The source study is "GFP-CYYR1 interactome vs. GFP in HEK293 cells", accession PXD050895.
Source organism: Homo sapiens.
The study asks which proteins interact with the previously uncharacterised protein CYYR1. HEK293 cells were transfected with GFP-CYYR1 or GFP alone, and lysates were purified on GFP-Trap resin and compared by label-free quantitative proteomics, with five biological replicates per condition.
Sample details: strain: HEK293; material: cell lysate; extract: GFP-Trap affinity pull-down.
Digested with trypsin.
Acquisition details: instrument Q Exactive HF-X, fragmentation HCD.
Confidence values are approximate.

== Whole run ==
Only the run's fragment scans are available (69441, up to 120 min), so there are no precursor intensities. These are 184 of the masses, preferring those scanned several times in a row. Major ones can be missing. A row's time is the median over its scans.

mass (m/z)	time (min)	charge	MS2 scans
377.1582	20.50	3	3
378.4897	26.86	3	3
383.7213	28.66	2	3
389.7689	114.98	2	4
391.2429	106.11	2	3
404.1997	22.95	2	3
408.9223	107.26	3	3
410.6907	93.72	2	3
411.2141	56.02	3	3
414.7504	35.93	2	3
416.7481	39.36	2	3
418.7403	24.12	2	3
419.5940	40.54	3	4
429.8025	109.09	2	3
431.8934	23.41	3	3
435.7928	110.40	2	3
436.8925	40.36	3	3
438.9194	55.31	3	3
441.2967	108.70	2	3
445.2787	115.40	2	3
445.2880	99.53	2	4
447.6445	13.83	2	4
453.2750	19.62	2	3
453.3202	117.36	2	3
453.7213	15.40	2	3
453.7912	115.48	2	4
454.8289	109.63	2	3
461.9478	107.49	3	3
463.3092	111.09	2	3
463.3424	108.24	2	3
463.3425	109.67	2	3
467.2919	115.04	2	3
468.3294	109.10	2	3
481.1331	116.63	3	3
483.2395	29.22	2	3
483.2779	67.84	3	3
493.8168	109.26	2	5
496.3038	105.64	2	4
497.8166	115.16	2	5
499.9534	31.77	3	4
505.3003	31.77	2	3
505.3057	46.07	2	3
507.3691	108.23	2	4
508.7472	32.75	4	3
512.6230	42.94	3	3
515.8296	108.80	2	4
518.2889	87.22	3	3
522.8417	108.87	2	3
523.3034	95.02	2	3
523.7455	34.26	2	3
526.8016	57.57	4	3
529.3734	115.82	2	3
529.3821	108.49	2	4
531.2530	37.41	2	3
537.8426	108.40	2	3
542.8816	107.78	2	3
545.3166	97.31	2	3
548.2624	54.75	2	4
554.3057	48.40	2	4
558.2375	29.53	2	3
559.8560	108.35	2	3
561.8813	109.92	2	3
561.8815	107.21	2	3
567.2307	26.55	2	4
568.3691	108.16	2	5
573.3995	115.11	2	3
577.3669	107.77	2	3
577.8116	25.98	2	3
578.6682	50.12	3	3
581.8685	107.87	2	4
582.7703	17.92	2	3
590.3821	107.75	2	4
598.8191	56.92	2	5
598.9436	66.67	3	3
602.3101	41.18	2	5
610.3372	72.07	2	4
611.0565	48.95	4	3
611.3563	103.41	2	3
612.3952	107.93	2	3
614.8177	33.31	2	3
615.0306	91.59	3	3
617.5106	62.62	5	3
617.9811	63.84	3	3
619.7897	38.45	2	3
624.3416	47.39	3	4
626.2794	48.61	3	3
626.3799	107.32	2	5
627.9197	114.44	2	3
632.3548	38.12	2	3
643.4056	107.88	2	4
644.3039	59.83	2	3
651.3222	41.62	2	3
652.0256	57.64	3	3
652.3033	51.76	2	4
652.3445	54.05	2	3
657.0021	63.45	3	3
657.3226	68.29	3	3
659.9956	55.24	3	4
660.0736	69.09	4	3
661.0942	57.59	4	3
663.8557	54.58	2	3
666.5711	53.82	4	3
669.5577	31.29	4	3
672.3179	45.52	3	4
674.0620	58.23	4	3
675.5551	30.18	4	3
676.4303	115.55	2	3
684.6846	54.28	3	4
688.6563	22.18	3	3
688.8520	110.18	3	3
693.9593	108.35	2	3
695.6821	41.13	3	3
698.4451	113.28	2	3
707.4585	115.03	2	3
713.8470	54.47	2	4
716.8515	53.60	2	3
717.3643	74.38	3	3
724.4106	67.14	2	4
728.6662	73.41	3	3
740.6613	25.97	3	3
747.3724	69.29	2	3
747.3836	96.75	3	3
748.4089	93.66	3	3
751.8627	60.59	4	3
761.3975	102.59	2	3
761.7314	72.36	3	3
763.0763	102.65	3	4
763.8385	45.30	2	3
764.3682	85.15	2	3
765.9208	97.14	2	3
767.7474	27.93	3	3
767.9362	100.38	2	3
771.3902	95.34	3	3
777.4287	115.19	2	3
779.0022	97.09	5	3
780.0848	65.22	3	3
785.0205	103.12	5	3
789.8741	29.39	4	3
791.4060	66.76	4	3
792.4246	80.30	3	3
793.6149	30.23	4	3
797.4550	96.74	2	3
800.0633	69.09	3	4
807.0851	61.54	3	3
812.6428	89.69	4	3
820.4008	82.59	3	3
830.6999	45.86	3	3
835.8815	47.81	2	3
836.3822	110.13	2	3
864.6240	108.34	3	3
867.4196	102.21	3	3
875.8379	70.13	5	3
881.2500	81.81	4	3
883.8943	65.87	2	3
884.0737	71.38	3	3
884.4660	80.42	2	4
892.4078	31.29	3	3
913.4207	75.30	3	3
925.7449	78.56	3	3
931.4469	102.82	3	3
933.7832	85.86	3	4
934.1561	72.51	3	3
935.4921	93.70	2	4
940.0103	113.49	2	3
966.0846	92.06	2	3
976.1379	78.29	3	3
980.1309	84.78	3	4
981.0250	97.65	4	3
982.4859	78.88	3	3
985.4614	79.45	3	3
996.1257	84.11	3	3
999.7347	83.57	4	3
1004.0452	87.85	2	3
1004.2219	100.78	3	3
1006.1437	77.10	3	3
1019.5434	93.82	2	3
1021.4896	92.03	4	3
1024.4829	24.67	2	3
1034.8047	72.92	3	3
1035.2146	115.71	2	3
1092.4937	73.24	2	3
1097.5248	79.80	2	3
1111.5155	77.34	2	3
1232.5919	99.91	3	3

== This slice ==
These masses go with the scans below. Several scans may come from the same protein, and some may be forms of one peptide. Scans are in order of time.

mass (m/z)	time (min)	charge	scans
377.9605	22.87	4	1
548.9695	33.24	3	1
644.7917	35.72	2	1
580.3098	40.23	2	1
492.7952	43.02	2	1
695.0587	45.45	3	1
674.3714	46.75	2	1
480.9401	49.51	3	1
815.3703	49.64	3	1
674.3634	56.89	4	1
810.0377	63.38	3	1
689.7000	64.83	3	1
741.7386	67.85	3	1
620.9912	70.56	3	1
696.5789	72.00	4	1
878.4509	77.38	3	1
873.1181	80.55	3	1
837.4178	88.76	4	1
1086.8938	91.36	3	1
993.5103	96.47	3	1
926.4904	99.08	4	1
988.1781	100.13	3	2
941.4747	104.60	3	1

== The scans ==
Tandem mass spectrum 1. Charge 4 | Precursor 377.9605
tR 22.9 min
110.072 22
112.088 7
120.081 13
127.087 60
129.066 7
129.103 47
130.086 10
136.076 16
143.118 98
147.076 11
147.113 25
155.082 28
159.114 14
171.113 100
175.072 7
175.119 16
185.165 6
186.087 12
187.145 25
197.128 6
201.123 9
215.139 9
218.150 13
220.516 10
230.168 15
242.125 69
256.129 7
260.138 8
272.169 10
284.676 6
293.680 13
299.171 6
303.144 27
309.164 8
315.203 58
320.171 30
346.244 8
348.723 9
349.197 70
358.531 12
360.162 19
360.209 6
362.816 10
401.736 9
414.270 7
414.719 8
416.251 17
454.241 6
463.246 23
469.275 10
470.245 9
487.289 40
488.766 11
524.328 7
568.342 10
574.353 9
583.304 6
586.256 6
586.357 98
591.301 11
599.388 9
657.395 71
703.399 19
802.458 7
Best hit: ITIGQAPTEKGHTR [0.90]
Protein: C-1-tetrahydrofolate synthase, cytoplasmic (MTHFD1, P11586)
Assignments:
110.072,imm(H)
112.088,imm(R-NH3)
175.119,y1
187.145,a2
197.128,b2-H2O
215.139,b2
309.164,y8+++
414.719,y7++
454.241,y8-H2O++
463.246,y8++
470.245,y4
591.301,y11++
Probable co-eluting peptide: VAVATPAK/2 at m/z 378.73, with y1 147.113, b2 171.113, y2 218.150, y3 315.203, y4 416.251, y5 487.289, y6 586.357, y7 657.395

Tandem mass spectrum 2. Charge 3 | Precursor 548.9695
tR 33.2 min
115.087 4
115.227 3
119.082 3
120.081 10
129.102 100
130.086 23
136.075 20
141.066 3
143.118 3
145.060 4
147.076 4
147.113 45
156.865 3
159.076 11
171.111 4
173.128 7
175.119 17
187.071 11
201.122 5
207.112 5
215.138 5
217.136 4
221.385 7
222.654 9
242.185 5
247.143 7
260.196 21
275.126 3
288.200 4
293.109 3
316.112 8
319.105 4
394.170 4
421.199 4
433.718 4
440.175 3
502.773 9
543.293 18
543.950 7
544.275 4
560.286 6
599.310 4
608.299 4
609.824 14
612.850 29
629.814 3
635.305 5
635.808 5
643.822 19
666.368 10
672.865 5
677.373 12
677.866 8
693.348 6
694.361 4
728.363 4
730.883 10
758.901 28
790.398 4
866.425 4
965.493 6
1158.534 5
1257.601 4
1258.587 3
Best hit: KYEPPRSEEVAVLK [0.99]
Protein: Cyclin-H (CCNH, P51946)
Assignments:
129.102,y1-H2O
130.086,y1-NH3
136.075,imm(Y)
147.113,y1
242.185,y2-H2O
260.196,y2
543.293,prec-NH3+++
608.299,b10++
612.850,y11++
635.305,b11-NH3++
635.808,b11-NH3++ 13C
643.822,b11++
677.373,y12++
693.348,b12++
758.901,y13++

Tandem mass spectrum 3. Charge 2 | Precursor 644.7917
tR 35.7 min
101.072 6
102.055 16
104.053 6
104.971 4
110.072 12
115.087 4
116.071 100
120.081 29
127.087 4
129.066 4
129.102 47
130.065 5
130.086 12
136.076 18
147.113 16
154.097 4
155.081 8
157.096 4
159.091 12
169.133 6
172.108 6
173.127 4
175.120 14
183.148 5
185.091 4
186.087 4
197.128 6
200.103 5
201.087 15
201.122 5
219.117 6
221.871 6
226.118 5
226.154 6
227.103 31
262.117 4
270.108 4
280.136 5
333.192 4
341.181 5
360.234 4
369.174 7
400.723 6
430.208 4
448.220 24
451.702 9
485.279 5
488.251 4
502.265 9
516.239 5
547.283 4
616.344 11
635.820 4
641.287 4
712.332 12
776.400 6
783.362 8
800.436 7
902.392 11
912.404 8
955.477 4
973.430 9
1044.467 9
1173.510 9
Best hit: GGFPKDAGDGAAEP [0.90]
Protein: Uncharacterized protein C1orf122 (C1orf122, Q6ZSJ8)
Assignments:
102.055,imm(E)
116.071,y1
120.081,imm(F)
200.103,int. GAA
227.103,y2-H2O
262.117,b3
341.181,int. PKD
369.174,y4-H2O
451.702,b10++
488.251,int. FPKD
712.332,b8-H2O
902.392,b10
912.404,y10-H2O
973.430,b11
1044.467,b12
1173.510,b13

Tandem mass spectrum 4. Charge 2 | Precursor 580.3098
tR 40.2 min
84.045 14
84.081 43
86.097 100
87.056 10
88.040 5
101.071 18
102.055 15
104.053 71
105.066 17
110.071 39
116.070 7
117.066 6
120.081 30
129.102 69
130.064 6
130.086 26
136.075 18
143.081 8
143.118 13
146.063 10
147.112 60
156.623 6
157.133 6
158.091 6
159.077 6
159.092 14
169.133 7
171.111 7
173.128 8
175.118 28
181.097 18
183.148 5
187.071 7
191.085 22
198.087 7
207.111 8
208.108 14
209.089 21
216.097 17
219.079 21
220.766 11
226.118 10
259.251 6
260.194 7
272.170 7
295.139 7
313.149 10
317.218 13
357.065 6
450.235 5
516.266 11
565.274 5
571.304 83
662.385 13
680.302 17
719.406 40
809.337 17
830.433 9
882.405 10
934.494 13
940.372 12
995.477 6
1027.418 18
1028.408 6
Best hit: QPSQGPTFGIK [0.99]
Protein: C-1-tetrahydrofolate synthase, cytoplasmic (MTHFD1, P11586)
Assignments:
84.045,imm(Q-NH3)
84.081,imm(K-NH3)
86.097,imm(L/I)
101.071,a1
120.081,imm(F)
129.102,y1-H2O
130.086,y1-NH3
143.118,int. GI-CO
147.112,y1
171.111,int. GI
198.087,int. SQ-H2O
208.108,b2-H2O
209.089,b2-NH3
216.097,int. SQ
226.118,b2
260.194,y2
295.139,b3-H2O
313.149,b3
317.218,y3
571.304,prec-H2O++
662.385,y6
719.406,y7
830.433,y8-NH3
882.405,b9-H2O
934.494,y9

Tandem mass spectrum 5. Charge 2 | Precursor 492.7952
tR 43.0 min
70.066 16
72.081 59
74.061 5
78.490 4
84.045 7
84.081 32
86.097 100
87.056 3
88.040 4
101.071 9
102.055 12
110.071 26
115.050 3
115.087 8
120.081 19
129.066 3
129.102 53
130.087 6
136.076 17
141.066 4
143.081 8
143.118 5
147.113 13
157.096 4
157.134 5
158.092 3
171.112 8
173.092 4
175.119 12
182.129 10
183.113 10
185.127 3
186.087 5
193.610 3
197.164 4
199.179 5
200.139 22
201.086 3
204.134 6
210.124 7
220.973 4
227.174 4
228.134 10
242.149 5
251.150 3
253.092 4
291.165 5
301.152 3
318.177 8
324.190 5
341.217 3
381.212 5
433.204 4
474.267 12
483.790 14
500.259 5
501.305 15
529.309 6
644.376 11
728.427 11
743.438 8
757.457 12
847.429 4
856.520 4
Best hit: QVLGLGVNGK [0.99]
Protein: MAP kinase-activated protein kinase 3 (MAPKAPK3, Q16644)
Assignments:
72.081,imm(V)
84.045,imm(Q-NH3)
84.081,imm(K-NH3)
86.097,imm(L/I)
87.056,imm(N)
101.071,a1
129.102,y1-H2O
130.087,y1-NH3
143.118,int. LG-CO
147.113,y1
157.096,int. GV
171.112,int. LG
200.139,a2
204.134,y2
210.124,b2-H2O
228.134,b2
301.152,y3-NH3
318.177,y3
324.190,b3-NH3
341.217,b3
381.212,b4-NH3
474.267,y5
483.790,prec-H2O++
644.376,y7
757.457,y8
856.520,y9

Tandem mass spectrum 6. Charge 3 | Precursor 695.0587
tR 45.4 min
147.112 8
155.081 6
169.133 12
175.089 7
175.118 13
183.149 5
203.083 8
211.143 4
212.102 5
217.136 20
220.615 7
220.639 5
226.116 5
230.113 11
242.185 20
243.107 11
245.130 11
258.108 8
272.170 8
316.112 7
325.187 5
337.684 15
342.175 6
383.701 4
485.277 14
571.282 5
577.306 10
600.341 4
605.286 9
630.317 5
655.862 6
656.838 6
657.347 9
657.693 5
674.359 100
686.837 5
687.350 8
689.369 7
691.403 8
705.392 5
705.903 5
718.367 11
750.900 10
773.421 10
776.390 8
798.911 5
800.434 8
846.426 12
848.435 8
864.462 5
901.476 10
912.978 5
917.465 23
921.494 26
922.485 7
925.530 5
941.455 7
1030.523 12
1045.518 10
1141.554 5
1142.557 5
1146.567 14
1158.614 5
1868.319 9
Best hit: LKNQVTQLKEQVPGFTPR [0.99]
Protein: C-1-tetrahydrofolate synthase, cytoplasmic (MTHFD1, P11586)
Assignments:
155.081,int. PG
175.118,y1
212.102,int. TQ-H2O
230.113,int. TQ
242.185,b2
243.107,int. NQ
258.108,int. EQ
272.170,y2
325.187,int. QVP
337.684,y6++
342.175,int. NQV
577.306,y5
655.862,b11++
657.347,y6-NH3
674.359,y6
689.369,prec-NH3+++
705.392,b12++
750.900,y13++
773.421,y7
800.434,y14++
864.462,y15++
901.476,y8
912.978,y16-NH3++
921.494,y16++
925.530,b8
1030.523,y9
1158.614,y10

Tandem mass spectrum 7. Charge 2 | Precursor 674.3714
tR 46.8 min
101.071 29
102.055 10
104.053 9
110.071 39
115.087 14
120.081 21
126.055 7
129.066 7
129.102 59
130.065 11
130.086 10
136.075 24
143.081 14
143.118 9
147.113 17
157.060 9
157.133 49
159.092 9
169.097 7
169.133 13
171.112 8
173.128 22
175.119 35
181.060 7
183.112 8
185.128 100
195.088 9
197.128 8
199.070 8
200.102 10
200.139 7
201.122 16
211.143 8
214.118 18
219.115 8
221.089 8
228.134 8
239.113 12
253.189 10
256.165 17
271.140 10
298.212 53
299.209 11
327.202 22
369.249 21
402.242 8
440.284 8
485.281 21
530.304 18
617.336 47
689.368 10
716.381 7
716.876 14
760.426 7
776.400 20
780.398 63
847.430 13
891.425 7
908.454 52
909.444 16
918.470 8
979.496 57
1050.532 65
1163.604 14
Best hit: ALIAAQYSGAQVR [0.99]
Protein: Elongation factor 1-gamma (EEF1G, P26641)
Assignments:
101.071,imm(Q)
115.087,int. AA-CO
129.066,int. GA
136.075,imm(Y)
143.081,int. AA
157.133,a2
175.119,y1
185.128,b2
200.102,int. AQ
200.139,int. QV-CO
228.134,int. QV
256.165,int. IAA
271.140,int. AAQ
298.212,b3
369.249,b4
402.242,y3
440.284,b5
530.304,y5
617.336,y6
780.398,y7
891.425,y8-NH3
908.454,y8
979.496,y9
1050.532,y10
1163.604,y11

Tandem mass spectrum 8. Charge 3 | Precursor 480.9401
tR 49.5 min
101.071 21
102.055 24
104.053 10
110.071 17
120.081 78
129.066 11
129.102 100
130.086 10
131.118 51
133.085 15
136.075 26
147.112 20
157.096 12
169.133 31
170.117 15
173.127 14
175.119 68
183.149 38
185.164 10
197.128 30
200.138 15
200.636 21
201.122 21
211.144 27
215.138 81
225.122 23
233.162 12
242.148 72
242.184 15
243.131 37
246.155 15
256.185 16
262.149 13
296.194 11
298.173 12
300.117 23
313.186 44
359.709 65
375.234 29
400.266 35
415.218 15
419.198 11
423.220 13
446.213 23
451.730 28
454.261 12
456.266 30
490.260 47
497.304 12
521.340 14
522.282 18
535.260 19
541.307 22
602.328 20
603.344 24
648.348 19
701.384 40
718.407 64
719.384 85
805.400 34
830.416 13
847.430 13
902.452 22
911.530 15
Best hit: LKTPVPSDIDISR [0.99]
Protein: C-1-tetrahydrofolate synthase, cytoplasmic (MTHFD1, P11586)
Assignments:
175.119,y1
242.184,b2
262.149,y2
375.234,y3
451.730,y8++
490.260,y4
521.340,b5-H2O
603.344,y5
805.400,y7
902.452,y8

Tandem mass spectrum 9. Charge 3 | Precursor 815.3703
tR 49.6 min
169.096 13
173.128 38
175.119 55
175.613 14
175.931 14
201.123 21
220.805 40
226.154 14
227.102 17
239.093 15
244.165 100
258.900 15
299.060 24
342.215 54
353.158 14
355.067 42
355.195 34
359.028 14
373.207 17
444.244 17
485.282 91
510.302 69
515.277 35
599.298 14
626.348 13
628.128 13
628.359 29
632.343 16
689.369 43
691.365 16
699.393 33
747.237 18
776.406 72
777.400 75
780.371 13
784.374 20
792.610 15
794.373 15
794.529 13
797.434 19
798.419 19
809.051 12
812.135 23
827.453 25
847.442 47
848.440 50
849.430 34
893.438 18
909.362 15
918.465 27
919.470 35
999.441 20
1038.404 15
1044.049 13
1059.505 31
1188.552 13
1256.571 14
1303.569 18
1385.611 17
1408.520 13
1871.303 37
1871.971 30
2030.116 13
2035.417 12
Best hit: KAAAPAPEEEM(+15.99)DECEQALAAEPK [0.99]
Protein: Elongation factor 1-gamma (EEF1G, P26641)
Assignments:
226.154,y2-H2O
244.165,y2
342.215,b4
355.195,y3-H2O
373.207,y3
444.244,y4
510.302,b6
515.277,y5
628.359,y6
699.393,y7
827.453,y8
847.442,b9-H2O
848.440,b9-H2O 13C
1059.505,y10
1188.552,y11
1256.571,b12
1303.569,y12
1385.611,b13

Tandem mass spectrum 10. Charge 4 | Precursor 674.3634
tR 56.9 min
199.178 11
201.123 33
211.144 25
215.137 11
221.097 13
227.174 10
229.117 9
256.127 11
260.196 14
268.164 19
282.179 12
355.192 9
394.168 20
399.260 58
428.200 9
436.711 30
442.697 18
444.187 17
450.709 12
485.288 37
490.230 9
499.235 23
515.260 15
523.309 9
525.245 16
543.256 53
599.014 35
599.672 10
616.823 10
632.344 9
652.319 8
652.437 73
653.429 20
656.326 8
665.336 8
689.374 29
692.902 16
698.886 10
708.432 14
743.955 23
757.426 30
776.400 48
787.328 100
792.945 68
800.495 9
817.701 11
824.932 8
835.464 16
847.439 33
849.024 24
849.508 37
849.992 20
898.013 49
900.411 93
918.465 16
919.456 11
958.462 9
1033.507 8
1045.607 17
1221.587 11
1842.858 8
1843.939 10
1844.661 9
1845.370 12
Best hit: TICM(+15.99)QHGPLLTFHLNLTQGTALIR [0.90]
Protein: Trinucleotide repeat-containing gene 6B protein (TNRC6B, Q9UPQ9)
Assignments:
215.137,b2
394.168,b7++
442.697,b8++
490.230,b9-H2O++
499.235,b9++
787.328,b7
792.945,y14++
918.465,b16++

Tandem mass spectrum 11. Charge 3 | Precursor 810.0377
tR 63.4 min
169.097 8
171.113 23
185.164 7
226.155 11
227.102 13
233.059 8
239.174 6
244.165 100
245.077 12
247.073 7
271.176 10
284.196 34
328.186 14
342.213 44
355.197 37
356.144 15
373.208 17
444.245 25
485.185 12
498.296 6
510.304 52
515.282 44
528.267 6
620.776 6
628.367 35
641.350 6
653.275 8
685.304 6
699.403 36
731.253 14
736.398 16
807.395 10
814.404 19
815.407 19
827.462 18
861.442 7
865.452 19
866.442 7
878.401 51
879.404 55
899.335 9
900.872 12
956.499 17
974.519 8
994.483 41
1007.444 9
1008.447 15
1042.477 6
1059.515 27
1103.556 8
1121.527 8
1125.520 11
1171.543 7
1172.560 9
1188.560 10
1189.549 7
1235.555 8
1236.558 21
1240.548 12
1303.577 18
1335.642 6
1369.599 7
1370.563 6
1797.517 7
Relative to scan 9, the neutral mass is about 16.00 Da lighter. The peaks in common include scan 9's y4, y5, y6, y7, y8, y10, y11 and y12. Shifted by that mass: that scan's b12 to 1240.548, b13 to 1369.599.
Best hit: KAAAPAPEEEMDECEQALAAEPK [0.99]
Protein: Elongation factor 1-gamma (EEF1G, P26641)
Assignments:
169.097,int. AP
226.155,y2-H2O
227.102,int. PE
233.059,int. EC
244.165,y2
245.077,int. DE
247.073,int. MD
271.176,b3
342.213,b4
355.197,y3-H2O
356.144,int. PEE
373.208,y3
444.245,y4
485.185,int. PEEE
510.304,b6
515.282,y5
620.776,b12++
628.367,y6
653.275,int. PAPEEE
685.304,b13++
699.403,y7
731.253,int. PEEEMD
736.398,b8
827.462,y8
900.872,b17++
956.499,y9
994.483,b10
1042.477,y10-NH3
1059.515,y10
1125.520,b11
1188.560,y11
1240.548,b12
1303.577,y12
1369.599,b13
Probable co-eluting peptide: AVLVDLEPGTM(+15.99)DSVR/2 at m/z 809.41, with b2 171.113, b3 284.196, y8 878.401, y9 1007.444, y11 1235.555

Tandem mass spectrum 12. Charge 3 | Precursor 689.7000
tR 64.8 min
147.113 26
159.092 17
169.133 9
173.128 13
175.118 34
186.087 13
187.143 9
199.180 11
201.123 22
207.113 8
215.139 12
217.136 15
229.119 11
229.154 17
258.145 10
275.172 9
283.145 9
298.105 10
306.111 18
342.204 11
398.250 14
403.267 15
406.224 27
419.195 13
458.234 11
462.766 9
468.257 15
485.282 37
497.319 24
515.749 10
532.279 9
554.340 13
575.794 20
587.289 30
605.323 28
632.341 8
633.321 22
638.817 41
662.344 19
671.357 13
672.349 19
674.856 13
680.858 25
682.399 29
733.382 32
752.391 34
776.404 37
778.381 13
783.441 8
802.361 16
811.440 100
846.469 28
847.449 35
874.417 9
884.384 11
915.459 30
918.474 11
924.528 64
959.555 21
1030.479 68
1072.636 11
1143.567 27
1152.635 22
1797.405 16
Best hit: RLQVGQELIDYFSDKQK [0.99]
Protein: CLIP-associating protein 1 (CLASP1, Q7Z460)
Assignments:
147.113,y1
186.087,int. GQ
201.123,int. ID-CO
229.119,int. ID
258.145,y2-NH3
275.172,y2
342.204,int. LID
398.250,b3
403.267,y3
406.224,b7++
458.234,y7++
462.766,b8++
497.319,b4
515.749,y8++
554.340,b5
605.323,y5
682.399,b6
752.391,y6
783.441,a7
811.440,b7
915.459,y7
924.528,b8
1030.479,y8
1143.567,y9
1152.635,b10
Probable co-eluting peptide: TGM(+15.99)ILLAGEITSR/2 at m/z 689.37, with y1 175.118, b3 306.111, b4 419.195, b5 532.279, y6 662.344, y7 733.382, y8 846.469, y9 959.555, y10 1072.636

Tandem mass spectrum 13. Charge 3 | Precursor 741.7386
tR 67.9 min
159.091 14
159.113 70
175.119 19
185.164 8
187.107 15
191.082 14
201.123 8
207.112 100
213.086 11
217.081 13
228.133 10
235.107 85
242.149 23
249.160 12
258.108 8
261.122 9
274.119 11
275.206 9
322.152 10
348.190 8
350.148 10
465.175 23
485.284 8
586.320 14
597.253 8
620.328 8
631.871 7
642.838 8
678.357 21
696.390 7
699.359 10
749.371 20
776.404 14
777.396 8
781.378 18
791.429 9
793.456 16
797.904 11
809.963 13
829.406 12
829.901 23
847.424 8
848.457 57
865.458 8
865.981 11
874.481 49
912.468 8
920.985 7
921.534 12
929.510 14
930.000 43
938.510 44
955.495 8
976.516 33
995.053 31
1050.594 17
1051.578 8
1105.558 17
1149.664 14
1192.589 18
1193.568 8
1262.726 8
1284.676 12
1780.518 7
Best hit: AYIQENLELVEKGFSNLKK [0.99]
Protein: C-1-tetrahydrofolate synthase, cytoplasmic (MTHFD1, P11586)
Assignments:
207.112,a2
228.133,int. NL
235.107,b2
242.149,int. IQ
258.108,int. QE
275.206,y2
348.190,b3
631.871,y11++
696.390,y12++
793.456,y7
809.963,y14++
865.981,y15-NH3++
874.481,y15++
921.534,y8
929.510,y16-H2O++
930.000,y16-NH3++
938.510,y16++
995.053,y17++
1050.594,y9
1149.664,y10
1262.726,y11

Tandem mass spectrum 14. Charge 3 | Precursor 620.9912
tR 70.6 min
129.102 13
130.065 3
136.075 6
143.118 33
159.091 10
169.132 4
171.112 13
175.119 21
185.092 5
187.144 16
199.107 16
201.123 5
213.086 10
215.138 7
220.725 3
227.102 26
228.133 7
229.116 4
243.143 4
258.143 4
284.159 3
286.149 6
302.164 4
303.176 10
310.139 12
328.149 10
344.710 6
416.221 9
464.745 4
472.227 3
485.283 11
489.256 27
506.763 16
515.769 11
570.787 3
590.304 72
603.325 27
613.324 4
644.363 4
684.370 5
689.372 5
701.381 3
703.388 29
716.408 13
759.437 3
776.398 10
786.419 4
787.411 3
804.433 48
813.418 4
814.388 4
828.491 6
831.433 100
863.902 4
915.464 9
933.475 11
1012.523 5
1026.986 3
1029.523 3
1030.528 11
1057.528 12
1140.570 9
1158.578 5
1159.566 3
Best hit: FARLDIDPETITWQR [0.99]
Protein: C-1-tetrahydrofolate synthase, cytoplasmic (MTHFD1, P11586)
Assignments:
159.091,imm(W)
175.119,y1
185.092,int. DP-CO
187.144,int. TI-CO
199.107,int. PE-CO
201.123,int. LD-CO
213.086,int. DP
215.138,int. TI
227.102,int. PE
229.116,int. LD
286.149,y2-NH3
302.164,b5++
303.176,y2
310.139,int. PET-H2O
328.149,int. PET
416.221,b7++
464.745,b8++
472.227,y3-NH3
489.256,y3
506.763,y8-H2O++
515.769,y8++
570.787,b10-H2O++
590.304,y4
603.325,b5
703.388,y5
716.408,b6
786.419,y6-H2O
787.411,y6-NH3
804.433,y6
813.418,b7-H2O
831.433,b7
915.464,y7-H2O
933.475,y7
1012.523,y8-H2O
1030.528,y8
1057.528,b9
1140.570,b10-H2O
1158.578,b10

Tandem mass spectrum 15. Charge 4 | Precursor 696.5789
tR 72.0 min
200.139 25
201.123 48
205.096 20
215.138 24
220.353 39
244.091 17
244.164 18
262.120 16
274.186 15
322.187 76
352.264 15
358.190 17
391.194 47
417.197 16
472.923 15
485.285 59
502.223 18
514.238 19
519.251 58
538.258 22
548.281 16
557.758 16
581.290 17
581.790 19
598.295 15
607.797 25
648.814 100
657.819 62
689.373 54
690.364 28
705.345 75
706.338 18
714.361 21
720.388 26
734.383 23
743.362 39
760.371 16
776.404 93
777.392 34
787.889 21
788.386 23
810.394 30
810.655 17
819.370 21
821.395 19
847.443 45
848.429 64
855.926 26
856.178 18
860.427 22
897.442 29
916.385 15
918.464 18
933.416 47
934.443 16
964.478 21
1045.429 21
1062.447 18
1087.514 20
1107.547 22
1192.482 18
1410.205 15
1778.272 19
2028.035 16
Best hit: GFVKDVHEDSVTIFFENNWQSER [0.99]
Protein: RNA-binding protein FXR2 (FXR2, P51116)
Assignments:
205.096,b2
391.194,y3
502.223,y4-NH3
514.238,b9++
519.251,y4
557.758,b10++
598.295,b11-H2O++
648.814,b12-H2O++
657.819,b12++
714.361,b13++
787.889,b14++
788.386,b14++ 13C
819.370,y6
916.385,y7-NH3
933.416,y7
1045.429,y8-NH3
1062.447,y8
1192.482,y9-NH3

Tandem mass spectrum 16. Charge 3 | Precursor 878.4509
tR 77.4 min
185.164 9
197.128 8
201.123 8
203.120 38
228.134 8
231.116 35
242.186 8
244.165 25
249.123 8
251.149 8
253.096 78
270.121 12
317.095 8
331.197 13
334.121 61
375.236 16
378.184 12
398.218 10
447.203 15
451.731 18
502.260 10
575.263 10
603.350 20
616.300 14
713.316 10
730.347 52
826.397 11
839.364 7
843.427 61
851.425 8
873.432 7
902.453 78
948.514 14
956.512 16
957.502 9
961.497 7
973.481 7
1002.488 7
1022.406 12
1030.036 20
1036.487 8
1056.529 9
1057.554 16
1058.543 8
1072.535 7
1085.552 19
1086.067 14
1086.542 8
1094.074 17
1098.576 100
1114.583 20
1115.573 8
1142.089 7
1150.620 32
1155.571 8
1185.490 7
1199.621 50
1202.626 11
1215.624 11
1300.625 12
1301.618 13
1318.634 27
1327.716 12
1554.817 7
Against scan 8, this peptide measures about 1192.53 Da heavier. The peaks in common include scan 8's y3, y5, y8 and y8++.
Best hit: WM(+15.99)IQYNNLNLKTPVPSDIDISR [0.99]
Protein: C-1-tetrahydrofolate synthase, cytoplasmic (MTHFD1, P11586)
Assignments:
197.128,int. PV
201.123,int. IS
228.134,int. NL
242.186,int. LK
270.121,b2-CH4SO
334.121,b2
375.236,y3
447.203,b3
451.731,y8++
575.263,b4
603.350,y5
902.453,y8
948.514,y17++
1030.036,y18++
1072.535,b18++
1085.552,y19-NH3++
1094.074,y19++
1098.576,y10
1142.089,y20-NH3++
1150.620,y20++
1199.621,y11
1215.624,y21-NH3++
1327.716,y12

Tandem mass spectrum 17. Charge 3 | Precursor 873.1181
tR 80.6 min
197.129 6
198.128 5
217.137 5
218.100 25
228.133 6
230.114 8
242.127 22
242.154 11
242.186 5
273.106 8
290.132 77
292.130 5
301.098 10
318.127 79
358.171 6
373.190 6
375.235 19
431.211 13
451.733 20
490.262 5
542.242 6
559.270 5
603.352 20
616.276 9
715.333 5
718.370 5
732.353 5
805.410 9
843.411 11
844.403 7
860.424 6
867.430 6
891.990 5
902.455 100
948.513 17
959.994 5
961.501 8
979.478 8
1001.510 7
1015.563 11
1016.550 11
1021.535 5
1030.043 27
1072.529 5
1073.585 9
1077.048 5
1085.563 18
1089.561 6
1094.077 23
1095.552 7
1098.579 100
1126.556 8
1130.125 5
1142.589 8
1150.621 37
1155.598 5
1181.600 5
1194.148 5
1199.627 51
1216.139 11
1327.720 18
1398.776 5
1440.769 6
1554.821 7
Against scan 16, the neutral mass is about 16.00 Da lighter. Shared peaks include scan 16's y8++, y10, y11, y12, y17++, y18++, y19++ and y20++. Shifted by that mass: that scan's b2 to 318.127, b3 to 431.211, b4 to 559.270.
Best hit: WMIQYNNLNLKTPVPSDIDISR [0.99]
Protein: C-1-tetrahydrofolate synthase, cytoplasmic (MTHFD1, P11586)
Assignments:
197.129,int. PV
228.133,int. NL
242.186,int. LK
290.132,a2
292.130,int. QY
318.127,b2
373.190,int. MIQ
375.235,y3
431.211,b3
451.733,y8++
490.262,y4
542.242,b4-NH3
559.270,b4
603.352,y5
718.370,y6
805.410,y7
902.455,y8
948.513,y17++
1021.535,y18-NH3++
1030.043,y18++
1085.563,y19-NH3++
1094.077,y19++
1098.579,y10
1150.621,y20++
1199.627,y11
1216.139,y21++
1327.720,y12

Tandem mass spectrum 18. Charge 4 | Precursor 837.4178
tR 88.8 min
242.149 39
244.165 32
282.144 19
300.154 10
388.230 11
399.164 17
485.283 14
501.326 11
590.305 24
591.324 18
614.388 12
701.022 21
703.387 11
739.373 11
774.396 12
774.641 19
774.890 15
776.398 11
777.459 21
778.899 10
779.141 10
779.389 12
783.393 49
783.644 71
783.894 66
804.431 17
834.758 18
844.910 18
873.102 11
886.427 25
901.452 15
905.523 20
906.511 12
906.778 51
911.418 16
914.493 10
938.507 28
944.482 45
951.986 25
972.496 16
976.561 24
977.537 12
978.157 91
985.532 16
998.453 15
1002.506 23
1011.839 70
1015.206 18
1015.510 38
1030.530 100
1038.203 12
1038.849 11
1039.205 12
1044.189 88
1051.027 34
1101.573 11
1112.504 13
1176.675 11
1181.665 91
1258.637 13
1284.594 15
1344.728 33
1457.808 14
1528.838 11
Relative to scan 14, this peptide measures about 1485.69 Da heavier. The peaks in common include that scan's y4, y5, y6 and y8.
Best hit: TDPTTLTDEEINRFARLDIDPETITWQR [0.99]
Protein: C-1-tetrahydrofolate synthase, cytoplasmic (MTHFD1, P11586)
Assignments:
282.144,int. PTT-H2O
300.154,int. PTT
590.305,y4
703.387,y5
783.393,y26++++
783.644,y26++++ 13C
783.894,y26++++ 13C2
804.431,y6
834.758,y20+++
873.102,y21+++
906.778,y22+++
944.482,y23+++
978.157,y24+++
1011.839,y25+++
1015.510,b26+++
1030.530,y8
1044.189,y26+++
1101.573,b19++
1258.637,y10
Probable co-eluting peptide: VAALEASGTLAALYPVAFSSHLVPK/3 at m/z 838.13, with b3 242.149, y2 244.165, y11 1181.665, y12 1344.728, y13 1457.808, y14 1528.838

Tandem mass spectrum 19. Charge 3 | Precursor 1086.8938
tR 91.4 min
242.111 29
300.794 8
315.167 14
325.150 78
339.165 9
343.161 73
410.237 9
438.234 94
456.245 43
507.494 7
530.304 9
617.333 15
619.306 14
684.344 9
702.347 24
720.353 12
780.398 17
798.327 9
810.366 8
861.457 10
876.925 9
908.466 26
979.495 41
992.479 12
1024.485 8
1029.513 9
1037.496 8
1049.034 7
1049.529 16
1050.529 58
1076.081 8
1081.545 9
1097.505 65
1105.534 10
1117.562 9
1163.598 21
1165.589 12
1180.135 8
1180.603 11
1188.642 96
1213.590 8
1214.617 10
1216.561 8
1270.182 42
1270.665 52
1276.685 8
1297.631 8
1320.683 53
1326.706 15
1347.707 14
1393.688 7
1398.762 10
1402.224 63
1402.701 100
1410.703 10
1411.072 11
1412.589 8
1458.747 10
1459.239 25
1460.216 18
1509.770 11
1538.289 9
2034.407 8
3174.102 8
Compared with scan 7, the neutral mass is about 1910.93 Da heavier. Shared peaks include scan 7's y5, y6, y7, y8, y9, y10 and y11.
Best hit: (+42.01)-AAGTLYTYPENWRAFKALIAAQYSGAQVR [0.99]
Protein: Elongation factor 1-gamma (EEF1G, P26641)
Assignments:
242.111,b3
315.167,a4
325.150,b4-H2O
343.161,b4
438.234,b5-H2O
456.245,b5
530.304,y5
617.333,y6
619.306,b6
702.347,b7-H2O
720.353,b7
780.398,y7
810.366,b14-NH3++
908.466,y8
979.495,y9
1050.529,y10
1163.598,y11
1180.135,y21-NH3++
1188.642,y21++
1270.182,y22++
1276.685,y12
1320.683,y23++
1393.688,b25++
1402.224,y24++
1458.747,y25++
1459.239,y25++ 13C

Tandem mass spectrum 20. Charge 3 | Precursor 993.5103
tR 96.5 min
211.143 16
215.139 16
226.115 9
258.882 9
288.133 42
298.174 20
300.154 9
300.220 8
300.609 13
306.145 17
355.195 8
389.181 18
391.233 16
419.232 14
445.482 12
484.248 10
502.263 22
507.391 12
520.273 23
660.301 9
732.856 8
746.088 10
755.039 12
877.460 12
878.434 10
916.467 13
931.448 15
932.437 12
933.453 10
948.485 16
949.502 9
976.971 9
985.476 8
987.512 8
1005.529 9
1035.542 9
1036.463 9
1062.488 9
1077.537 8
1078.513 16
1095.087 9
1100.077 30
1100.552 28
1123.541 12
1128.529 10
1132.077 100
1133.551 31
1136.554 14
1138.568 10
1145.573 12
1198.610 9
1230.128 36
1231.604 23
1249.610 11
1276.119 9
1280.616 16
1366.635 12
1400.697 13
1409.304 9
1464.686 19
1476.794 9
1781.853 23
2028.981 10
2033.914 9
Best hit: ASFITPVPGGVGPMTVAM(+15.99)LMQSTVESAKR [0.55]; or ASFITPVPGGVGPM(+15.99)TVAMLMQSTVESAKR [0.25]; or ASFITPVPGGVGPMTVAMLM(+15.99)QSTVESAKR [0.05]
Protein: C-1-tetrahydrofolate synthase, cytoplasmic (MTHFD1, P11586)
Assignments (first sequence):
288.133,b3-H2O
298.174,int. TPV
306.145,b3
391.233,a4
419.232,b4
502.263,b5-H2O
520.273,b5
877.460,y8
916.467,y17-CH4SO++
948.485,y17++
976.971,y18++
987.512,prec-H2O+++
1005.529,y9
1123.541,y22-NH3++
1132.077,y22++
1136.554,y10
1230.128,y24++
1781.853,y16-NH3
Probable co-eluting peptide: IGYNPDTVAFVPISGWNGDNM(+15.99)LEPSANM(+15.99)PWFKGWK/4 at m/z 993.47, with b6 660.301, b9 931.448, b10 1078.513, y10 1280.616

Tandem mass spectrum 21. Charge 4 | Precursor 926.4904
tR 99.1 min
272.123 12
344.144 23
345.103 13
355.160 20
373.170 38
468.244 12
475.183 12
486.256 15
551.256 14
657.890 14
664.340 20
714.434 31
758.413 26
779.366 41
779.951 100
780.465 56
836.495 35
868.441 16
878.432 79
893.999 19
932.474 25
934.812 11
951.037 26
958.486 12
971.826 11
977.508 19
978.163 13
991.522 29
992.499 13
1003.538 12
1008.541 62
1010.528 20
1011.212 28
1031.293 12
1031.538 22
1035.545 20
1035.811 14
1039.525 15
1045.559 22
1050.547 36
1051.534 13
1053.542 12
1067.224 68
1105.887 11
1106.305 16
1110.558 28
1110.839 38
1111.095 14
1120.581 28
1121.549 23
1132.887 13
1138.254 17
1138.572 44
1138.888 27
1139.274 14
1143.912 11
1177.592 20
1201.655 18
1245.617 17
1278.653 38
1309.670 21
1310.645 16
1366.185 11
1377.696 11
Best hit: STTTIGLVQALGAHLYQNVFACVRQPSQGPTFGIK [0.90]
Protein: C-1-tetrahydrofolate synthase, cytoplasmic (MTHFD1, P11586)
Assignments:
272.123,b3-H2O
373.170,b4-H2O
486.256,b5-H2O
868.441,y16++
934.812,y26+++
977.508,y27+++
1010.528,y28+++
1031.538,y10
1067.224,y30+++
1120.581,y20++
1245.617,y22++
1309.670,y24++
1366.185,y25++

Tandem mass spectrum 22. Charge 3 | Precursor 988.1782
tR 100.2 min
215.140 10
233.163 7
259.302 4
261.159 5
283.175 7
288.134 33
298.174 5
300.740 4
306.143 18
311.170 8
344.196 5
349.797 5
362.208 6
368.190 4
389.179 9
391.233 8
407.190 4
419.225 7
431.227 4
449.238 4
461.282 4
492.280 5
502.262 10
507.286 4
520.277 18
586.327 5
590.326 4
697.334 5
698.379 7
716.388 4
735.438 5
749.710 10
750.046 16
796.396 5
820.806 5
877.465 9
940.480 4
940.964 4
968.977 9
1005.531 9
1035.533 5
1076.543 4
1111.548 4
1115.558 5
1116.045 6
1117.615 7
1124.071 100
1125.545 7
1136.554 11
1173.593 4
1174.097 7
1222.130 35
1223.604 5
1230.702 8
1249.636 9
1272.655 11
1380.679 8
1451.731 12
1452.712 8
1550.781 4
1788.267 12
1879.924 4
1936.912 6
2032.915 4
Best hit: ASFITPVPGGVGPMTVAMLMQSTVESAKR [0.99]
Protein: C-1-tetrahydrofolate synthase, cytoplasmic (MTHFD1, P11586)
Assignments:
233.163,int. FI-CO
261.159,int. FI
288.134,b3-H2O
298.174,int. TPV
306.143,b3
311.170,int. VPGG
368.190,int. PGGVG
391.233,a4
419.225,b4
449.238,int. SFIT
461.282,y4
492.280,a5
502.262,b5-H2O
507.286,int. PVPGGV
520.277,b5
590.326,y5
698.379,b7-H2O
716.388,b7
877.465,y8
940.480,y17++
968.977,y18++
1005.531,y9
1115.558,y22-NH3++
1124.071,y22++
1136.554,y10
1173.593,y23++
1174.097,y23++ 13C
1222.130,y24++
1249.636,y11
1272.655,y25++
1380.679,y12
1451.731,y13
1550.781,y14
1879.924,y17
1936.912,y18

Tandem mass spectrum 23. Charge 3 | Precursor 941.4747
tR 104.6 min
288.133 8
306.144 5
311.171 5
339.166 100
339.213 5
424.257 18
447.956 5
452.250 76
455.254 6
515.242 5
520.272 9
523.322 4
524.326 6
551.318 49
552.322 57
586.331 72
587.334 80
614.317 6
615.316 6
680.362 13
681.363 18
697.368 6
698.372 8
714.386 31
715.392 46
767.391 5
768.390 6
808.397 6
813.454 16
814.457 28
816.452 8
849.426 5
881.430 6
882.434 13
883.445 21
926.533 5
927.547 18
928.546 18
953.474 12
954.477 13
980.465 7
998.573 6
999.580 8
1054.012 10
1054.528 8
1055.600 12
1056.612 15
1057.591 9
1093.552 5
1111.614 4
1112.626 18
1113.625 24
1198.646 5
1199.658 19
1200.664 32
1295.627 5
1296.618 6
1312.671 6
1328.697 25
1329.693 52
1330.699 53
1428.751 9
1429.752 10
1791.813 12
Relative to scan 22, the neutral mass is about 140.11 Da lighter. The peaks in common include that scan's b3 and b5. Shifted by that mass, divided by the ion's charge: scan 22's y22++ to 1054.012 (y21++ here).
Best hit: ASFITPVPGGVGPM(+15.99)TVAMLMQSTVESAK [0.80]; or ASFITPVPGGVGPMTVAM(+15.99)LMQSTVESAK [0.10]
Protein: C-1-tetrahydrofolate synthase, cytoplasmic (MTHFD1, P11586)
Assignments (first sequence):
288.133,b3-H2O
306.144,b3
520.272,b5
813.454,b8
849.426,y8
980.465,y9
1054.012,y21++
1093.552,y10
1295.627,y12

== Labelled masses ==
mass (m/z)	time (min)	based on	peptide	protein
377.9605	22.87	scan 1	ITIGQAPTEKGHTR	MTHFD1
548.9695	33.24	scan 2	KYEPPRSEEVAVLK	CCNH
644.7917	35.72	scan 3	GGFPKDAGDGAAEP	C1orf122
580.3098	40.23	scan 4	QPSQGPTFGIK	MTHFD1
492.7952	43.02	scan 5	QVLGLGVNGK	MAPKAPK3
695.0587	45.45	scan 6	LKNQVTQLKEQVPGFTPR	MTHFD1
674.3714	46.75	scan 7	ALIAAQYSGAQVR	EEF1G
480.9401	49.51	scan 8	LKTPVPSDIDISR	MTHFD1
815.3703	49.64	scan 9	KAAAPAPEEEM(+15.99)DECEQALAAEPK	EEF1G
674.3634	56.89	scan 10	TICM(+15.99)QHGPLLTFHLNLTQGTALIR	TNRC6B
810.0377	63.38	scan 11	KAAAPAPEEEMDECEQALAAEPK	EEF1G
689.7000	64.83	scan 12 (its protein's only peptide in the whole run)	RLQVGQELIDYFSDKQK	CLASP1 (rests on one peptide)
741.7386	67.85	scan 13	AYIQENLELVEKGFSNLKK	MTHFD1
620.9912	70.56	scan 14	FARLDIDPETITWQR	MTHFD1
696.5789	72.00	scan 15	GFVKDVHEDSVTIFFENNWQSER	FXR2
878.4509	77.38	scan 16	WM(+15.99)IQYNNLNLKTPVPSDIDISR	MTHFD1
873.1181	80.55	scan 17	WMIQYNNLNLKTPVPSDIDISR	MTHFD1
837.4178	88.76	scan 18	TDPTTLTDEEINRFARLDIDPETITWQR	MTHFD1
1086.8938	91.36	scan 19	(+42.01)-AAGTLYTYPENWRAFKALIAAQYSGAQVR	EEF1G
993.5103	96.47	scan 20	ASFITPVPGGVGPMTVAM(+15.99)LMQSTVESAKR (site uncertain)	MTHFD1
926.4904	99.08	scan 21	STTTIGLVQALGAHLYQNVFACVRQPSQGPTFGIK	MTHFD1
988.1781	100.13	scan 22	ASFITPVPGGVGPMTVAMLMQSTVESAKR	MTHFD1
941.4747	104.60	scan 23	ASFITPVPGGVGPM(+15.99)TVAMLMQSTVESAK (site uncertain)	MTHFD1

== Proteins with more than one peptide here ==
- Scans 1, 4, 6, 8, 13, 14, 16, 17, 18, 20, 21, 22 and 23: 11 peptides of C-1-tetrahydrofolate synthase, cytoplasmic (MTHFD1, P11586). These scans cover residues 20-37, 265-293, 303-324, 387-421, 505-532, 544-557 and 722-740 of its 935 residues.
- Scans 7, 9, 11 and 19: 3 peptides of Elongation factor 1-gamma (EEF1G, P26641). These scans cover residues 2-30 and 253-275 of its 437 residues.